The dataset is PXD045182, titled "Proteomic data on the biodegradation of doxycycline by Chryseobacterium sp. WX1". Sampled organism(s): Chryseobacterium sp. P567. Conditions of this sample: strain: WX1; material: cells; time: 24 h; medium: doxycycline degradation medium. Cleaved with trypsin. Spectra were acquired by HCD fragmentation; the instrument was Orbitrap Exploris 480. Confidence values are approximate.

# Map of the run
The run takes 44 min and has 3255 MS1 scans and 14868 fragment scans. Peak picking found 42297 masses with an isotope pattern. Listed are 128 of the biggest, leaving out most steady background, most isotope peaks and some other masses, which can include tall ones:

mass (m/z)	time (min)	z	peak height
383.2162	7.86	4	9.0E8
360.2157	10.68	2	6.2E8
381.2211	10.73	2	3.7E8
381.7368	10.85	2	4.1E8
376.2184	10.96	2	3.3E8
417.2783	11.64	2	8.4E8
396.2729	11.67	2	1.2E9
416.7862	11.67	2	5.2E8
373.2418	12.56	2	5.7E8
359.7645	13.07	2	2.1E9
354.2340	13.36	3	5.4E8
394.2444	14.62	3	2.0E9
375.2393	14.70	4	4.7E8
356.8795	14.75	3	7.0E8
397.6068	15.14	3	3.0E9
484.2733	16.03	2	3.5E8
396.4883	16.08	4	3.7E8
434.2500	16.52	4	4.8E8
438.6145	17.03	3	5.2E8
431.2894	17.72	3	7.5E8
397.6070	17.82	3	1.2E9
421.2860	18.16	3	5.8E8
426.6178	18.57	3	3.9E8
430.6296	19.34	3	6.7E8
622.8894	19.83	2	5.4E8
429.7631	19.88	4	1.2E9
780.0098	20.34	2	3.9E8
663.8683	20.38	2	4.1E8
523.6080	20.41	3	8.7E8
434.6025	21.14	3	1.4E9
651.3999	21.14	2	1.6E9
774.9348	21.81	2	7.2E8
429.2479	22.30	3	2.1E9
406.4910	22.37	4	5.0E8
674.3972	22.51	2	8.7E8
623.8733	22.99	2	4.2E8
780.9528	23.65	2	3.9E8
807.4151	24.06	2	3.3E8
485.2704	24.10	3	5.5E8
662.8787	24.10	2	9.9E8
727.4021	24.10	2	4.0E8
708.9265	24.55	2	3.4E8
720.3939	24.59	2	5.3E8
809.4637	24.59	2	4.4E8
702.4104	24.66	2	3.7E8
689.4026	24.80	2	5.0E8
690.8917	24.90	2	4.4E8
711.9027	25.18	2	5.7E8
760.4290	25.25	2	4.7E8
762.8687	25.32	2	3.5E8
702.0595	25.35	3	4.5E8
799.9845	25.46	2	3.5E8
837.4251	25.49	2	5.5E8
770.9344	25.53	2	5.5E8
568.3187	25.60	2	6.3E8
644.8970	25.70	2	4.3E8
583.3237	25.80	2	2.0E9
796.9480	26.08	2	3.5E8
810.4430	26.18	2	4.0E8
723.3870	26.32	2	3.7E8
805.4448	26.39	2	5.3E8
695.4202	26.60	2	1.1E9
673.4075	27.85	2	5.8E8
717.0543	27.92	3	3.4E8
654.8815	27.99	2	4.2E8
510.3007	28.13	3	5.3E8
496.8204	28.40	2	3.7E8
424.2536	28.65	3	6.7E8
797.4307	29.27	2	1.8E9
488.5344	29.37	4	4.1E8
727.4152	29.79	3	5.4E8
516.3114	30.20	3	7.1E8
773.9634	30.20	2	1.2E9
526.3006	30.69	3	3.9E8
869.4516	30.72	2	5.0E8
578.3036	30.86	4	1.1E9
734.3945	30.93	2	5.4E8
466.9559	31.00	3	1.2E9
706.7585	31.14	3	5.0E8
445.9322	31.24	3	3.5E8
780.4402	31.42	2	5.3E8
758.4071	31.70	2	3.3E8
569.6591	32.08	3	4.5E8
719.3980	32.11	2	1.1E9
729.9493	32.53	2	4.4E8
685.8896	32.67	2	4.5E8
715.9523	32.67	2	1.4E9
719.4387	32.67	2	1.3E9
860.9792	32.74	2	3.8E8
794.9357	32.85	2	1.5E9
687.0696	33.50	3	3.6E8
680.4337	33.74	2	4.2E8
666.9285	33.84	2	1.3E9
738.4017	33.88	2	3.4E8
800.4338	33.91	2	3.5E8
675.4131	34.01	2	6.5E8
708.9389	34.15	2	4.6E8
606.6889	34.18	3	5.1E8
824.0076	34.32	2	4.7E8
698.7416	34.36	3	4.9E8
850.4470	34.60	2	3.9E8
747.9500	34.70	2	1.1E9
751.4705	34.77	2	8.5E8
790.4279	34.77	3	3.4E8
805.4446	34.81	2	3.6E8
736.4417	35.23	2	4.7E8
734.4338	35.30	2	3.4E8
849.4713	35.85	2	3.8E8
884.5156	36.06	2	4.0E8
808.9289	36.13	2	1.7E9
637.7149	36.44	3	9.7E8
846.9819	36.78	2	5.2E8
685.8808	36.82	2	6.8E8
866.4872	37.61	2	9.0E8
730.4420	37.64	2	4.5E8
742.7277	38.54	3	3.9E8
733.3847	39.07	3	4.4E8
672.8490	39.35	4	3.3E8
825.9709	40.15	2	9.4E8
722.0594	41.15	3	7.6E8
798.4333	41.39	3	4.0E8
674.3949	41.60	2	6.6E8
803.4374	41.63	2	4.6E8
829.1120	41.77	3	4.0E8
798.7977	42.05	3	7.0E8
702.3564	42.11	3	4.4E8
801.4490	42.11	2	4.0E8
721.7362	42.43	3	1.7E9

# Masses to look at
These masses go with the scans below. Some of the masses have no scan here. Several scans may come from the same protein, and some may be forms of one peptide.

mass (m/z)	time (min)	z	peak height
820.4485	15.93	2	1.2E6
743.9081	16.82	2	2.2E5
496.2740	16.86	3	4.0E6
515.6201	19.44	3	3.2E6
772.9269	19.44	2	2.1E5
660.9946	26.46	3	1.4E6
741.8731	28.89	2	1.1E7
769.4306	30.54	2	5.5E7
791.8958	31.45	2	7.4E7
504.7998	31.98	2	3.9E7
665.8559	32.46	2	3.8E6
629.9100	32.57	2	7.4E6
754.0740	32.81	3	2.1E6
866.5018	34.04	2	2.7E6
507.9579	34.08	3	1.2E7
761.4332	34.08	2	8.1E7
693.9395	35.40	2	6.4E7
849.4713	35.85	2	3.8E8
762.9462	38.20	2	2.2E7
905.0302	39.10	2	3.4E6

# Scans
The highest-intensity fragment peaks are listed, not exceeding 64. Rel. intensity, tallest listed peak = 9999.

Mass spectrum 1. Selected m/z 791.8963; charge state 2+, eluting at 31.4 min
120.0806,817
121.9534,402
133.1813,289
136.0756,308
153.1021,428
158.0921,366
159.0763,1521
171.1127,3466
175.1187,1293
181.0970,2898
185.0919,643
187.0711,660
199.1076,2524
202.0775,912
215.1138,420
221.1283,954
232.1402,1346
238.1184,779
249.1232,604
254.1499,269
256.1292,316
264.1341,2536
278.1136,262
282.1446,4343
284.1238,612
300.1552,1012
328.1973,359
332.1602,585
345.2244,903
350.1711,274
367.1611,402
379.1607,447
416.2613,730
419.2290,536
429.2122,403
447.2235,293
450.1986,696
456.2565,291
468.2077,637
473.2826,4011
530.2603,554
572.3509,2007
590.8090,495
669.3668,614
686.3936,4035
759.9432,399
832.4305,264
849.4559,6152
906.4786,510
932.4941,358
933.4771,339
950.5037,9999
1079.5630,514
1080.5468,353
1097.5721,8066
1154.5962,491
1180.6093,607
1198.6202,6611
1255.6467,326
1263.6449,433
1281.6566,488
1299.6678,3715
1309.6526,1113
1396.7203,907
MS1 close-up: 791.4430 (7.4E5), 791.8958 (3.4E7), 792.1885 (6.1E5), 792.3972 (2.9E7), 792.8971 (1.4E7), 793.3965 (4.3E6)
Suggested sequence: DAPTTFTYNVGALGR - confident
Source protein: Uncharacterized protein (EG352_11610, A0A1Z3W4I5, Chryseobacterium indologenes)
Fragment annotation:
mz,ion
120.0806,imm F
136.0756,imm Y
158.0921,y1-NH3
159.0763,a2
171.1127,int. LG
175.1187,y1
181.0970,int. PT-H2O
187.0711,b2
199.1076,int. PT
215.1138,y2-NH3
221.1283,int. TF-CO
232.1402,y2
249.1232,int. TF
256.1292,a3
278.1136,int. YN
282.1446,int. PTT-H2O
284.1238,b3
300.1552,int. PTT
328.1973,y3-NH3
332.1602,int. TTF-H2O
345.2244,y3
350.1711,int. TTF
367.1611,b4-H2O
379.1607,int. TYN
416.2613,y4
447.2235,int. PTTF
456.2565,y5-NH3
468.2077,b5-H2O
473.2826,y5
572.3509,y6
590.8090,y11-H2O²⁺
669.3668,y7-NH3
686.3936,y7
832.4305,y8-NH3
849.4559,y8
932.4941,y9-H2O
933.4771,y9-NH3
950.5037,y9
1079.5630,y10-H2O
1080.5468,y10-NH3
1097.5721,y10
1180.6093,y11-H2O
1198.6202,y11
1281.6566,y12-H2O
1299.6678,y12
1396.7203,y13

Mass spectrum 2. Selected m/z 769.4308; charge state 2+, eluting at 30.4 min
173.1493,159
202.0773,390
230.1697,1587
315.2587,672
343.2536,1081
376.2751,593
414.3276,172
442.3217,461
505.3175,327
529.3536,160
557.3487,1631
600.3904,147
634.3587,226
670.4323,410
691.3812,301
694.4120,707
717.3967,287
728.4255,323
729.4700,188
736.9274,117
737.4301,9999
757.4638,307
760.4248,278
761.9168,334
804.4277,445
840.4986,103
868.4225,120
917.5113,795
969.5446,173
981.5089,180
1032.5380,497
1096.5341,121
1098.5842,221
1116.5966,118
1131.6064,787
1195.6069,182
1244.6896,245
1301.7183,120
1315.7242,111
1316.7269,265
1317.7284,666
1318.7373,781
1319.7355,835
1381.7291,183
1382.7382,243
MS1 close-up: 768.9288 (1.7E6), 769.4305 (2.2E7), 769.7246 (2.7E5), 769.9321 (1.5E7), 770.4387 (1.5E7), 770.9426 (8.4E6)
Suggested sequence: (tmt)-IVDLSM(ox)EEK(tmt) - confident
Source protein: Ferritin (EG352_05005, A0A1Z3W1B4, Chryseobacterium indologenes)
Fragment annotation:
mz,ion
230.1697,intact tag
315.2587,a1
343.2536,b1
376.2751,y1
414.3276,a2
442.3217,b2
505.3175,y2
529.3536,a3
557.3487,b3
634.3587,y3
670.4323,b4
717.3967,y4-CH4SO
729.4700,a5
737.4301,precursor-CH4SO²⁺
757.4638,b5
760.4248,precursor-H2O²⁺
804.4277,y5-CH4SO
840.4986,b6-CH4SO
868.4225,y5
917.5113,y6-CH4SO
969.5446,b7-CH4SO
981.5089,y6
1032.5380,y7-CH4SO
1096.5341,y7
1098.5842,b8-CH4SO
1131.6064,y8-CH4SO
1195.6069,y8

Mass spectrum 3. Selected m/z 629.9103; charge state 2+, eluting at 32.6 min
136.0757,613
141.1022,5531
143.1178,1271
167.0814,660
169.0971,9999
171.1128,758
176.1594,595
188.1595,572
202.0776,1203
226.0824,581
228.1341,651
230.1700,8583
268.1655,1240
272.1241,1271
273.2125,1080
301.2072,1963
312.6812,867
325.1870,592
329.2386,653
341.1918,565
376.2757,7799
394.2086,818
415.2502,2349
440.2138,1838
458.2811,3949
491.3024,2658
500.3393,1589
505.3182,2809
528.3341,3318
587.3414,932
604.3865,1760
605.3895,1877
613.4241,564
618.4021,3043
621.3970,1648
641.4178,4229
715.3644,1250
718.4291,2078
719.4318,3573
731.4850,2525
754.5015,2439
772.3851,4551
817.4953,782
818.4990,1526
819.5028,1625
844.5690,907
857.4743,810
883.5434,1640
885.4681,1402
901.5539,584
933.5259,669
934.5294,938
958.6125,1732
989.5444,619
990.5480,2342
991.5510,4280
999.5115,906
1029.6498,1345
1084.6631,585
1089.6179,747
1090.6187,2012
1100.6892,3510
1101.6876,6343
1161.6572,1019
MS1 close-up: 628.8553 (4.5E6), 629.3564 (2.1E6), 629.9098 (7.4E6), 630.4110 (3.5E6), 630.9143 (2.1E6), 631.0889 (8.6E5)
Suggested sequence: (tmt)-ANLLLEK(tmt) - leaning or (tmt)-ANLLIEK(tmt) - doubtful
Leucine and isoleucine cannot be told apart here.
Source protein: Pyridoxal-phosphate dependent enzyme (EU348_04305, A0A411DJI8, Chryseobacterium indologenes)
Fragment annotation under the best match:
mz,ion
230.1700,intact tag
273.2125,a1
301.2072,b1
376.2757,y1
415.2502,b2
500.3393,a3
505.3182,y2
528.3341,b3
613.4241,a4
618.4021,y3
621.3970,precursor-NH3²⁺
641.4178,b4
731.4850,y4
754.5015,b5
844.5690,y5
883.5434,b6
958.6125,y6

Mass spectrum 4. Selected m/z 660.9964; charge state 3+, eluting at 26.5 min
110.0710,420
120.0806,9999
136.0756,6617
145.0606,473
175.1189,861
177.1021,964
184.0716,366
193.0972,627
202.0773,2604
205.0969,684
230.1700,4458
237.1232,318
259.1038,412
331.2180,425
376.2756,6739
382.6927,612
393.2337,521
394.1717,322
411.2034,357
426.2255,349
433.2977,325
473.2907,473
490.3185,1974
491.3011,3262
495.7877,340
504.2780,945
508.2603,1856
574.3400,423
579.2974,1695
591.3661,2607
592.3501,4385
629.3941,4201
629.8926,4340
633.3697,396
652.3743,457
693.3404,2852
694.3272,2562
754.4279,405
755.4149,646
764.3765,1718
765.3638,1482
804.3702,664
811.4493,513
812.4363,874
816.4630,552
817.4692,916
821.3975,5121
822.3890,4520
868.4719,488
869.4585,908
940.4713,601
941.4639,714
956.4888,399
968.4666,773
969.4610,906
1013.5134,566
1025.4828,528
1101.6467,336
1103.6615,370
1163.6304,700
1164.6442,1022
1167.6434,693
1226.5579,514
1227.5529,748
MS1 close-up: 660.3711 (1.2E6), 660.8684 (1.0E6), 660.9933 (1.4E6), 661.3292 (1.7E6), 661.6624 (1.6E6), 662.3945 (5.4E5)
Suggested sequence: (tmt)-YDANAGFGSGGYTN(deam)K(tmt) - leaning
Source protein: Uncharacterized protein (EG352_11610, A0A1Z3W4I5, Chryseobacterium indologenes), if the peptide is right
Fragment annotation:
mz,ion
120.0806,imm F
136.0756,imm Y
145.0606,int. GS
177.1021,int. GF-CO
205.0969,int. GF
230.1700,intact tag
259.1038,int. GSGG
376.2756,y1
393.2337,b1
426.2255,y6-H2O²⁺
473.2907,y2-H2O
491.3011,y2
508.2603,b2
574.3400,y3-H2O
579.2974,b3
592.3501,y3
693.3404,b4
755.4149,y4
764.3765,b5
804.3702,b6-NH3
812.4363,y5
821.3975,b6
869.4585,y6
940.4713,a7
956.4888,y7
968.4666,b7
1013.5134,y8
1025.4828,b8
1226.5579,b11
1227.5529,b11+i

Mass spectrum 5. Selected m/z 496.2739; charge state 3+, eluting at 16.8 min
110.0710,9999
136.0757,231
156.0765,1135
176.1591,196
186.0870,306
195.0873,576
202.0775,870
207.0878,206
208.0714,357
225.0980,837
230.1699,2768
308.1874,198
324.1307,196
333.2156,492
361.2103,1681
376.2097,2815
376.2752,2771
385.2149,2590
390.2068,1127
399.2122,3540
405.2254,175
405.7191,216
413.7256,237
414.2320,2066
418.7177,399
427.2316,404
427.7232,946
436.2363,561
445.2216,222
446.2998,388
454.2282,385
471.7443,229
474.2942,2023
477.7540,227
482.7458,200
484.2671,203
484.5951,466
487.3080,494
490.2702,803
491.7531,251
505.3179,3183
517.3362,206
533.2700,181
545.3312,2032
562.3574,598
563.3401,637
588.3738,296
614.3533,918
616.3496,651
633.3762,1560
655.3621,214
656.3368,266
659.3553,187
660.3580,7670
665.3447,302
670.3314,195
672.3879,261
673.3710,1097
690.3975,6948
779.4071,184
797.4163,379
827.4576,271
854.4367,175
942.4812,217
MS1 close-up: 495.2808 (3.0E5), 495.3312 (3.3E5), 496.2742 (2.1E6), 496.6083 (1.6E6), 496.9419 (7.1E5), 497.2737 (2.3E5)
Suggested sequence: (tmt)-MIAN(deam)HGQEK(tmt) - confident
Source protein: DegT/DnrJ/EryC1/StrS family aminotransferase (EU348_05090, A0A411DJP9, Chryseobacterium indologenes)
Fragment annotation:
mz,ion
110.0710,imm H
186.0870,int. GQ
195.0873,int. HG
230.1699,intact tag
308.1874,y3-H2O²⁺
324.1307,int. AN(deam)H
333.2156,a1
361.2103,b1
376.2752,y1
390.2068,b5-H2O²⁺
399.2122,b5²⁺
405.2254,y5-H2O²⁺
405.7191,y5-NH3²⁺
414.2320,y5²⁺
418.7177,b6-H2O²⁺
427.7232,b6²⁺
446.2998,a2
471.7443,y6²⁺
474.2942,b2
482.7458,b7-H2O²⁺
487.3080,y2-H2O
490.2702,precursor-H2O³⁺
491.7531,b7²⁺
505.3179,y2
517.3362,a3
545.3312,b3
616.3496,y3-NH3
633.3762,y3
660.3580,b4
672.3879,y4-H2O
673.3710,y4-NH3
690.3975,y4
779.4071,b5-H2O
797.4163,b5
827.4576,y5
854.4367,b6
942.4812,y6

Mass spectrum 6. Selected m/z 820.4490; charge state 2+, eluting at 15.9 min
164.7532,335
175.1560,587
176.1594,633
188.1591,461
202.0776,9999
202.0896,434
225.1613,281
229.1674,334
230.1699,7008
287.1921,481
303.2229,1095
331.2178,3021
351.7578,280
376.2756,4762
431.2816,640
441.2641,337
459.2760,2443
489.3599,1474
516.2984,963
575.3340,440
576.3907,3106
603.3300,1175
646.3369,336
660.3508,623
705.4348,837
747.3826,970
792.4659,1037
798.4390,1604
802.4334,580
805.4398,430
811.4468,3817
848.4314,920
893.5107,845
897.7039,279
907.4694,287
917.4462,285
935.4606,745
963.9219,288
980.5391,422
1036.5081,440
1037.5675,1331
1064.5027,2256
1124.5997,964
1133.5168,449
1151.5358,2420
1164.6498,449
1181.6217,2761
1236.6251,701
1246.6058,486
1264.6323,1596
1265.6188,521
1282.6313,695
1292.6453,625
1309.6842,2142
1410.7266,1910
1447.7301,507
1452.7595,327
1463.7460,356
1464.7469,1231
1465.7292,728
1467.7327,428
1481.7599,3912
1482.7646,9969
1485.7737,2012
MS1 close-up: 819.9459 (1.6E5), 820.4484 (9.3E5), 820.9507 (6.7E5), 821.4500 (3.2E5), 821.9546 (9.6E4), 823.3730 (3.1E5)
Suggested sequence: (tmt)-TQGSGSTSESIK(tmt) - confident
Source protein: DNA mismatch repair protein MutS (mutS, A0A411DS10, Chryseobacterium indologenes)
Fragment annotation:
mz,ion
230.1699,intact tag
303.2229,a1
331.2178,b1
376.2756,y1
431.2816,a2
441.2641,b2-H2O
459.2760,b2
489.3599,y2
516.2984,b3
575.3340,a4
576.3907,y3
603.3300,b4
646.3369,y11-H2O²⁺
660.3508,b5
705.4348,y4
747.3826,b6
792.4659,y5
811.4468,precursor-H2O²⁺
848.4314,b7
893.5107,y6
907.4694,a8
917.4462,b8-H2O
935.4606,b8
980.5391,y7
1036.5081,a9
1037.5675,y8
1064.5027,b9
1124.5997,y9
1133.5168,b10-H2O
1151.5358,b10
1181.6217,y10
1236.6251,a11
1246.6058,b11-H2O
1264.6323,b11
1292.6453,y11-NH3
1309.6842,y11

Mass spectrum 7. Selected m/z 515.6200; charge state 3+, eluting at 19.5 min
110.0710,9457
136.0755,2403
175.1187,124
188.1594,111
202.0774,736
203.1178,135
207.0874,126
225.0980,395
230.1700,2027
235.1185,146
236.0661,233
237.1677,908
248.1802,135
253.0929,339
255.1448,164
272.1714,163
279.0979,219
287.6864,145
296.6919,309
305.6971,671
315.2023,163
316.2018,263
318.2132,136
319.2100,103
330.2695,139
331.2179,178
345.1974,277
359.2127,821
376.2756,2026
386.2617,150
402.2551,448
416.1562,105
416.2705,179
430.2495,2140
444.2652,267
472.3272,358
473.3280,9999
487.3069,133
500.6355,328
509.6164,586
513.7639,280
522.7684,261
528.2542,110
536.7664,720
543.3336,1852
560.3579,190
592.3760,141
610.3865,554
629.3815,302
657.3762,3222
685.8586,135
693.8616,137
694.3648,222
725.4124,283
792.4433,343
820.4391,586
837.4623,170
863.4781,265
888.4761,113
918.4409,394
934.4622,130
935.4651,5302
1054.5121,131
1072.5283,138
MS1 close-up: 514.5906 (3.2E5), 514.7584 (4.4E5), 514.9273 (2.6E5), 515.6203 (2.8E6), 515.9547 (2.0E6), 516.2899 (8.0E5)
Suggested sequence: (tmt)-EALNYDHPK(tmt) - confident
Source protein: Uridine kinase (EU348_02560, A0A411DI94, Chryseobacterium indologenes)
Fragment annotation:
mz,ion
110.0710,imm H
136.0755,imm Y
225.0980,int. DH-CO
230.1700,intact tag
235.1185,int. HP
237.1677,y2²⁺
253.0929,int. DH
279.0979,int. YD
305.6971,y3²⁺
331.2179,a1
359.2127,b1
376.2756,y1
402.2551,a2
416.1562,int. YDH
430.2495,b2
473.3280,y2
509.6164,precursor-H2O³⁺
528.2542,b7-NH3²⁺
536.7664,b7²⁺
543.3336,b3
592.3760,y3-H2O
610.3865,y3
629.3815,a4
657.3762,b4
725.4124,y4
792.4433,a5
820.4391,b5
888.4761,y5
918.4409,b6-NH3
935.4651,b6
1054.5121,b7-H2O
1072.5283,b7

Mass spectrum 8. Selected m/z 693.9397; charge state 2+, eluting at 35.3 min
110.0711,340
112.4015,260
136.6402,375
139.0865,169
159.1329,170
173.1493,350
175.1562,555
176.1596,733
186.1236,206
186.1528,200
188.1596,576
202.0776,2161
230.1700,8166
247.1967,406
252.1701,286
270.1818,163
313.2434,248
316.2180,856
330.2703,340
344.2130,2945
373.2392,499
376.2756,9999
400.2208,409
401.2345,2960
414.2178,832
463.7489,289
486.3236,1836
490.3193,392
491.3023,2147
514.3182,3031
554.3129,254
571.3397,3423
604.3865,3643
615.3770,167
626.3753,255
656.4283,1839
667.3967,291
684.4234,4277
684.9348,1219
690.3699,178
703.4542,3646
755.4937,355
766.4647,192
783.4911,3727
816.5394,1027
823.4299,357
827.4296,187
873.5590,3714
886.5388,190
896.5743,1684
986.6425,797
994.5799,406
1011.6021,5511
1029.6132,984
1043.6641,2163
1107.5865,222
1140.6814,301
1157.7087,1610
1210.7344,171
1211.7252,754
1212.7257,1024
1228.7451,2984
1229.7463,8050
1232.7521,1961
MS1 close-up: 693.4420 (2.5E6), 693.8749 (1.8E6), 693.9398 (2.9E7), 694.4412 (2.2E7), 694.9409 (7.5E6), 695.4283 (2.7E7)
Suggested sequence: (tmt)-NGLGIVLDK(tmt) - confident
Source protein: OmpH family outer membrane protein (EU348_12735, A0A411DNP3, Chryseobacterium indologenes)
Fragment annotation:
mz,ion
230.1700,intact tag
270.1818,int. GIV
316.2180,a1
344.2130,b1
373.2392,a2
376.2756,y1
401.2345,b2
486.3236,a3
491.3023,y2
514.3182,b3
554.3129,b4-NH3
571.3397,b4
604.3865,y3
656.4283,a5
667.3967,b5-NH3
684.4234,b5
684.9348,precursor-H2O²⁺
703.4542,y4
755.4937,a6
766.4647,b6-NH3
783.4911,b6
816.5394,y5
873.5590,y6
896.5743,b7
986.6425,y7
994.5799,b8-NH3
1011.6021,b8
1043.6641,y8

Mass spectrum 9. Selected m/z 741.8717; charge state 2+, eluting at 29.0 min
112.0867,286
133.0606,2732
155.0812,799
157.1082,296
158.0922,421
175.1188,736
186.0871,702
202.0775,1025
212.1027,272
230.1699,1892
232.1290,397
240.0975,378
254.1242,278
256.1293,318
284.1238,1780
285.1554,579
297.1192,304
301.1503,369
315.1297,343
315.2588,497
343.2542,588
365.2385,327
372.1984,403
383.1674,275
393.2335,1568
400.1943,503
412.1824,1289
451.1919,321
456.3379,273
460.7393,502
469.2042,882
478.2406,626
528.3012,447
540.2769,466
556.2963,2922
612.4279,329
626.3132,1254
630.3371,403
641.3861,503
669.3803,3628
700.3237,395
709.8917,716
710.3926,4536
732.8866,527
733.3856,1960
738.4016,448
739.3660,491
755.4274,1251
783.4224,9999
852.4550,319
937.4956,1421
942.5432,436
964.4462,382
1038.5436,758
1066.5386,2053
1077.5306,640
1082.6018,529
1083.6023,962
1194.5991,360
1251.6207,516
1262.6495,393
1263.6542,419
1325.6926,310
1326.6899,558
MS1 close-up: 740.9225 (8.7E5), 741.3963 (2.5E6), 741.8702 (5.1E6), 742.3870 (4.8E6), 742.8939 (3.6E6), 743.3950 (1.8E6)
Suggested sequence: (tmt)-YYLNPGEQGVN - confident
Source protein: Uncharacterized protein (EG352_11610, A0A1Z3W4I5, Chryseobacterium indologenes)
Fragment annotation:
mz,ion
133.0606,y1
155.0812,int. PG
158.0922,int. QG-CO
186.0871,int. QG
212.1027,int. NP
230.1699,intact tag
232.1290,y2
284.1238,int. PGE
285.1554,int. QGV
297.1192,int. GEQ-H2O
315.1297,int. GEQ
365.2385,a1
393.2335,b1
412.1824,int. PGEQ
469.2042,int. PGEQG
528.3012,a2
556.2963,b2
641.3861,a3
669.3803,b3
700.3237,y7
755.4274,a4
783.4224,b4
937.4956,b6
1038.5436,a7
1066.5386,b7
1194.5991,b8
1251.6207,b9

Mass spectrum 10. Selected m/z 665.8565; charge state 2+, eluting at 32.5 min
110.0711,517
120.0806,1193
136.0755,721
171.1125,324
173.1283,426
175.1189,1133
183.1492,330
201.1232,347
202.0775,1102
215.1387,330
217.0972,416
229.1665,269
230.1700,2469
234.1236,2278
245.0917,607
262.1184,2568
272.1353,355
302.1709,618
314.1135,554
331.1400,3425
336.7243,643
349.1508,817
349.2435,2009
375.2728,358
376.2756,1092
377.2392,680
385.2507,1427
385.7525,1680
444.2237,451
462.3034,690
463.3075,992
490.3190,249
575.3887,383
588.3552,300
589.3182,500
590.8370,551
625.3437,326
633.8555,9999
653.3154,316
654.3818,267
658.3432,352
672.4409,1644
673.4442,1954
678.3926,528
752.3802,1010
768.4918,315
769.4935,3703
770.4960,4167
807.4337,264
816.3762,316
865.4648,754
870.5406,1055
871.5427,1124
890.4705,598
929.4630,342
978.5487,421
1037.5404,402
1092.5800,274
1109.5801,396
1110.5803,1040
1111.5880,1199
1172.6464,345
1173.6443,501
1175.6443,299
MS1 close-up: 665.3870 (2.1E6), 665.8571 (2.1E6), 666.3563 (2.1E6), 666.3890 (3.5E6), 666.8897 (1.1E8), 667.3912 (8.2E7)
Suggested sequence: (tmt)-FM(ox)EYILNR - fairly confident
Source protein: Ferritin (EG352_05005, A0A1Z3W1B4, Chryseobacterium indologenes)
Fragment annotation:
mz,ion
120.0806,imm F
136.0755,imm Y
175.1189,y1
230.1700,intact tag
272.1353,y2-NH3
349.2435,a1
377.2392,b1
589.3182,b3-CH4SO
633.8555,precursor-CH4SO²⁺
653.3154,b3
678.3926,y5
752.3802,b4-CH4SO
807.4337,y6
816.3762,b4
865.4648,b5-CH4SO
890.4705,y7-CH4SO
929.4630,b5
978.5487,b6-CH4SO

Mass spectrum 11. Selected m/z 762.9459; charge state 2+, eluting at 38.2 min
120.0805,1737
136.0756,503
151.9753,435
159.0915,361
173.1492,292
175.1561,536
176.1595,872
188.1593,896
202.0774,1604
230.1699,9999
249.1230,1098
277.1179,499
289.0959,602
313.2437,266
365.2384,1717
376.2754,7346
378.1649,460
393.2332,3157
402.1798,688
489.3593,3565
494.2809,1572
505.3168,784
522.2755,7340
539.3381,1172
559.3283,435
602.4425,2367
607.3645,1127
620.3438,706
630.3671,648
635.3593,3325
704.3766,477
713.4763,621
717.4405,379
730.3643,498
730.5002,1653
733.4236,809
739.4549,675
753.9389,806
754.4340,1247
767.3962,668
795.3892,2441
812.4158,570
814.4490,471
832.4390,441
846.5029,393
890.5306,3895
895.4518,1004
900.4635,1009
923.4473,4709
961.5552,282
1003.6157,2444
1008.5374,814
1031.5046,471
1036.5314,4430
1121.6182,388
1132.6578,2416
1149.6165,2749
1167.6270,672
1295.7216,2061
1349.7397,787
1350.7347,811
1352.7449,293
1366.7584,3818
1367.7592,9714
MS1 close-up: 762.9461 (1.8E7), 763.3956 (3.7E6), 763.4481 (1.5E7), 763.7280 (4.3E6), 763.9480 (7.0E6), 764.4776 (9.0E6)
Suggested sequence: (tmt)-YEIC(cam)QLLK(tmt) - confident
Source protein: DNA mismatch repair protein MutS (mutS, A0A411DS10, Chryseobacterium indologenes)
Fragment annotation:
mz,ion
136.0756,imm Y
230.1699,intact tag
289.0959,int. C(cam)Q
365.2384,a1
376.2754,y1
393.2332,b1
402.1798,int. IC(cam)Q
489.3593,y2
494.2809,a2
522.2755,b2
602.4425,y3
607.3645,a3
635.3593,b3
713.4763,y4-NH3
730.5002,y4
753.9389,precursor-H2O²⁺
754.4340,precursor-NH3²⁺
767.3962,a4
795.3892,b4
890.5306,y5
895.4518,a5
923.4473,b5
1003.6157,y6
1008.5374,a6
1036.5314,b6
1121.6182,a7
1132.6578,y7
1149.6165,b7

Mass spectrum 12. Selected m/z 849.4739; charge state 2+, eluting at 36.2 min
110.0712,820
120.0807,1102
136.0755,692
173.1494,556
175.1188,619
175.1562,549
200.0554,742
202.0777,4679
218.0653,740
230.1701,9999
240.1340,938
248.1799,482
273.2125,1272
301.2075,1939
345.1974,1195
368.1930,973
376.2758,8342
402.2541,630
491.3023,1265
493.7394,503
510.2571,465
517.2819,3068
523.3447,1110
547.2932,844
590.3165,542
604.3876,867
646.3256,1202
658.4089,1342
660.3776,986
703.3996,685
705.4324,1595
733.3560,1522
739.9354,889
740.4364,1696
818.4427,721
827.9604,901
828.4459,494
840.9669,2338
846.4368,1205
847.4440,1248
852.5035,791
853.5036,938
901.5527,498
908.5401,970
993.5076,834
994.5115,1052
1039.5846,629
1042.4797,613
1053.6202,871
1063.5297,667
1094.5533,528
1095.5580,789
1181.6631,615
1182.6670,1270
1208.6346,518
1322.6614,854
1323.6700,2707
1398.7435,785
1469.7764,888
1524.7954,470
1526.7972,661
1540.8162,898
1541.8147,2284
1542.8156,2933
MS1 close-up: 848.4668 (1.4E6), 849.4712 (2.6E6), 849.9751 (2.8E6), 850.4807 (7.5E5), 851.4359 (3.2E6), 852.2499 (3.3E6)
Suggested sequence: (tmt)-ATDESLFTLDK(tmt) - confident
Source protein: Ferritin (EG352_05005, A0A1Z3W1B4, Chryseobacterium indologenes)
Fragment annotation:
mz,ion
120.0807,imm F
230.1701,intact tag
273.2125,a1
301.2075,b1
376.2758,y1
402.2541,b2
491.3023,y2
517.2819,b3
604.3876,y3
646.3256,b4
705.4324,y4
733.3560,b5
818.4427,a6
840.9669,precursor-NH3²⁺
846.4368,b6
847.4440,b6+i
852.5035,y5
993.5076,b7
1094.5533,b8
1181.6631,y8
1322.6614,b10

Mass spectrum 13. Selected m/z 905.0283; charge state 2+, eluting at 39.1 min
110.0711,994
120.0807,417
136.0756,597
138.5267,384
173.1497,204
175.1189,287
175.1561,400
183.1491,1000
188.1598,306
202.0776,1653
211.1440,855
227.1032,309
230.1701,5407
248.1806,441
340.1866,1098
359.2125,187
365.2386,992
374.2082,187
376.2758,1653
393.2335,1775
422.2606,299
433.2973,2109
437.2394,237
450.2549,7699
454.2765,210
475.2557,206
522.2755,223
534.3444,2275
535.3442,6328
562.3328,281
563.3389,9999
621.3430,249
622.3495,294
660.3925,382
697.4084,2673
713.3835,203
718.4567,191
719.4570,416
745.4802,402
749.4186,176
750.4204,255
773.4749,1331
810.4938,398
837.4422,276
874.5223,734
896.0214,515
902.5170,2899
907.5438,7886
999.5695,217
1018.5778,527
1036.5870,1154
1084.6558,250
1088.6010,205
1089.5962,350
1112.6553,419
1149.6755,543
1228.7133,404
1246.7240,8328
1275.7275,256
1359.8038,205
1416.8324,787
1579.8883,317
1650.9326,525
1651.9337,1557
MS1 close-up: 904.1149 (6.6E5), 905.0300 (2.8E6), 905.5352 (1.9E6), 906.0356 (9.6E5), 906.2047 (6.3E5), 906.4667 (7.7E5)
Suggested sequence: not identified

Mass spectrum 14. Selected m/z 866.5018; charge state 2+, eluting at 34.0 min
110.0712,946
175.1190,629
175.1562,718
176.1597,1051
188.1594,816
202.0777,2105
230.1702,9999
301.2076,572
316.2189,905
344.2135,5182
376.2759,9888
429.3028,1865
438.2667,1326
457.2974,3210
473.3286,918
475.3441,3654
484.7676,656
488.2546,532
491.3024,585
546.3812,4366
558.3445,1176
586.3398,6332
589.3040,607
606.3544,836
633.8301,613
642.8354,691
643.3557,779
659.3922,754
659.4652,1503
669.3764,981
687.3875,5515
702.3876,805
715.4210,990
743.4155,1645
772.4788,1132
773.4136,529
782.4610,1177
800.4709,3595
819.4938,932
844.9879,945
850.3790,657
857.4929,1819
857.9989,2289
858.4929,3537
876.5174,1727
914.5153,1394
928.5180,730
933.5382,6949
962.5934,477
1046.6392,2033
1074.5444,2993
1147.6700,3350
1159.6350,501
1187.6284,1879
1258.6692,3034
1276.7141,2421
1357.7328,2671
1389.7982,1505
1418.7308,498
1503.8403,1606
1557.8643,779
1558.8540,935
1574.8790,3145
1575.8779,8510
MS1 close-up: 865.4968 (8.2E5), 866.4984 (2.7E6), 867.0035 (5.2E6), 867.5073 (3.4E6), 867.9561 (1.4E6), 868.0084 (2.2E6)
Suggested sequence: (tmt)-EETLAQNLIDK(tmt) - tentative
Source protein: Ferritin (EG352_05005, A0A1Z3W1B4, Chryseobacterium indologenes), if the peptide is right
Fragment annotation:
mz,ion
230.1702,intact tag
376.2759,y1
488.2546,b2
491.3024,y2
589.3040,b3
702.3876,b4
857.4929,precursor-H2O²⁺
857.9989,precursor-H2O²⁺+i
858.4929,precursor-H2O²⁺+2i

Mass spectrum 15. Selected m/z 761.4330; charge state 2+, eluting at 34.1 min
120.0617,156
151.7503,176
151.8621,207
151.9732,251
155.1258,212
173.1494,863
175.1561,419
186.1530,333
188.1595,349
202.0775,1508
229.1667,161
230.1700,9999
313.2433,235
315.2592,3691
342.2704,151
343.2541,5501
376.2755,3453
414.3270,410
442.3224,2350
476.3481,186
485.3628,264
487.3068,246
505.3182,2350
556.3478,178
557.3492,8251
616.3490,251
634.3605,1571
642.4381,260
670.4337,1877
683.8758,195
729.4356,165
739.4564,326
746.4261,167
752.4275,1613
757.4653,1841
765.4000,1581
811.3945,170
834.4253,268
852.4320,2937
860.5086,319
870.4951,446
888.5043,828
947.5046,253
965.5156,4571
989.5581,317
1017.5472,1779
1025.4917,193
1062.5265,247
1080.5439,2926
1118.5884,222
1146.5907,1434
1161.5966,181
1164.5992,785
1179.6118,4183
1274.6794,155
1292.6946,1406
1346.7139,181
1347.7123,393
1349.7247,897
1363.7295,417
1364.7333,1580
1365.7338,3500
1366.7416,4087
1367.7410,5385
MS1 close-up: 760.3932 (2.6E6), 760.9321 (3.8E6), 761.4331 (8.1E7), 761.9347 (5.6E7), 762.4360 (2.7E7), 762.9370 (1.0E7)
Relative to scan 2, this peptide measures about 16.00 Da lighter. The peaks in common include scan 2's b1, b2, b3, b4, b5, y1, y2 and y3. Moved by the same mass: scan 2's y5 to 852.4320, y6 to 965.5156, y7 to 1080.5439, y8 to 1179.6118.
Suggested sequence: (tmt)-IVDLSMEEK(tmt) - confident
Source protein: Ferritin (EG352_05005, A0A1Z3W1B4, Chryseobacterium indologenes)
Fragment annotation:
mz,ion
230.1700,intact tag
315.2592,a1
343.2541,b1
376.2755,y1
414.3270,a2
442.3224,b2
487.3068,y2-H2O
505.3182,y2
557.3492,b3
616.3490,y3-H2O
634.3605,y3
642.4381,a4
670.4337,b4
739.4564,b5-H2O
752.4275,precursor-H2O²⁺
757.4653,b5
765.4000,y4
834.4253,y5-H2O
852.4320,y5
860.5086,a6
870.4951,b6-H2O
888.5043,b6
947.5046,y6-H2O
965.5156,y6
989.5581,a7
1017.5472,b7
1062.5265,y7-H2O
1080.5439,y7
1118.5884,a8
1146.5907,b8
1161.5966,y8-H2O
1179.6118,y8

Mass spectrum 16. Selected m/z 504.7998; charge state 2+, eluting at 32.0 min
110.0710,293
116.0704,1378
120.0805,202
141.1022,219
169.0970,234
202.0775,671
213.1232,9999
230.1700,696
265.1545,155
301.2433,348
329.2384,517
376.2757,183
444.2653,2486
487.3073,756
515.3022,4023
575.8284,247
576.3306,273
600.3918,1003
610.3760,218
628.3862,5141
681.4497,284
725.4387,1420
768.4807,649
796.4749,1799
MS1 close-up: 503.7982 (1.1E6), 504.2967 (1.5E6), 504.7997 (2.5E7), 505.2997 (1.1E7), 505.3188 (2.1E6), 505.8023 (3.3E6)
Suggested sequence: (tmt)-VDAIPAPP - confident
Source protein: Ferritin (EG352_05005, A0A1Z3W1B4, Chryseobacterium indologenes)
Fragment annotation:
mz,ion
116.0704,y1
141.1022,int. PA-CO
169.0970,int. PA
213.1232,y2
230.1700,intact tag
301.2433,a1
329.2384,b1
444.2653,b2
487.3073,a3
515.3022,b3
600.3918,a4
610.3760,b4-H2O
628.3862,b4
725.4387,b5
768.4807,a6
796.4749,b6

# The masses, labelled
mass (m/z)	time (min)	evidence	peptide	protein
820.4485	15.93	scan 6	(tmt)-TQGSGSTSESIK(tmt)	mutS
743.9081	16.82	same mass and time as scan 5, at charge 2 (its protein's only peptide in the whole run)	(tmt)-MIAN(deam)HGQEK(tmt)	DegT/DnrJ/EryC1/StrS family aminotransferase (A0A411DJP9) (rests on one peptide)
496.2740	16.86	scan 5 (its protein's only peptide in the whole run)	(tmt)-MIAN(deam)HGQEK(tmt)	DegT/DnrJ/EryC1/StrS family aminotransferase (A0A411DJP9) (rests on one peptide)
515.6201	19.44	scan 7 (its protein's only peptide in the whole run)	(tmt)-EALNYDHPK(tmt)	Uridine kinase (A0A411DI94) (rests on one peptide)
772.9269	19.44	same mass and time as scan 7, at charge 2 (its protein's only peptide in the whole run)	(tmt)-EALNYDHPK(tmt)	Uridine kinase (A0A411DI94) (rests on one peptide)
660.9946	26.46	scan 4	(tmt)-YDANAGFGSGGYTN(deam)K(tmt) (uncertain)	Uncharacterized protein (A0A1Z3W4I5), if the peptide is right
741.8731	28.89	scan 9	(tmt)-YYLNPGEQGVN	Uncharacterized protein (A0A1Z3W4I5)
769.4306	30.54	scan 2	(tmt)-IVDLSM(ox)EEK(tmt)	Ferritin (A0A1Z3W1B4)
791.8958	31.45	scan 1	DAPTTFTYNVGALGR	Uncharacterized protein (A0A1Z3W4I5)
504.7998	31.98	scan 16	(tmt)-VDAIPAPP	Ferritin (A0A1Z3W1B4)
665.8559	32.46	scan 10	(tmt)-FM(ox)EYILNR	Ferritin (A0A1Z3W1B4)
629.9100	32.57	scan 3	(tmt)-ANLLLEK(tmt) (I or L uncertain)	Pyridoxal-phosphate dependent enzyme (A0A411DJI8)
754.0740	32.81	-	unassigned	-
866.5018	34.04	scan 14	(tmt)-EETLAQNLIDK(tmt) (uncertain)	Ferritin (A0A1Z3W1B4), if the peptide is right
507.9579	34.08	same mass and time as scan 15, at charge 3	(tmt)-IVDLSMEEK(tmt)	Ferritin (A0A1Z3W1B4)
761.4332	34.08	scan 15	(tmt)-IVDLSMEEK(tmt)	Ferritin (A0A1Z3W1B4)
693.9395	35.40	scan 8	(tmt)-NGLGIVLDK(tmt)	OmpH family outer membrane protein (A0A411DNP3)
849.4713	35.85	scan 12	(tmt)-ATDESLFTLDK(tmt)	Ferritin (A0A1Z3W1B4)
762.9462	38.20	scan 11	(tmt)-YEIC(cam)QLLK(tmt)	mutS
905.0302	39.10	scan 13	unassigned	-

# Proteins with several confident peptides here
- Scans 1 and 9: 2 peptides of Uncharacterized protein (EG352_11610, A0A1Z3W4I5, Chryseobacterium indologenes). These scans cover residues 78-103 of its 196 residues. Scan 4 may belong here too.
- Scans 2, 10, 12, 15 and 16: 4 peptides of Ferritin (EG352_05005, A0A1Z3W1B4, Chryseobacterium indologenes). These scans cover residues 61-68, 74-81, 108-116 and 153-163 of its 183 residues. Scan 14 may belong here too.
- Scans 6 and 11: 2 peptides of DNA mismatch repair protein MutS (mutS, A0A411DS10, Chryseobacterium indologenes). These scans cover residues 333-340 and 800-811 of its 863 residues.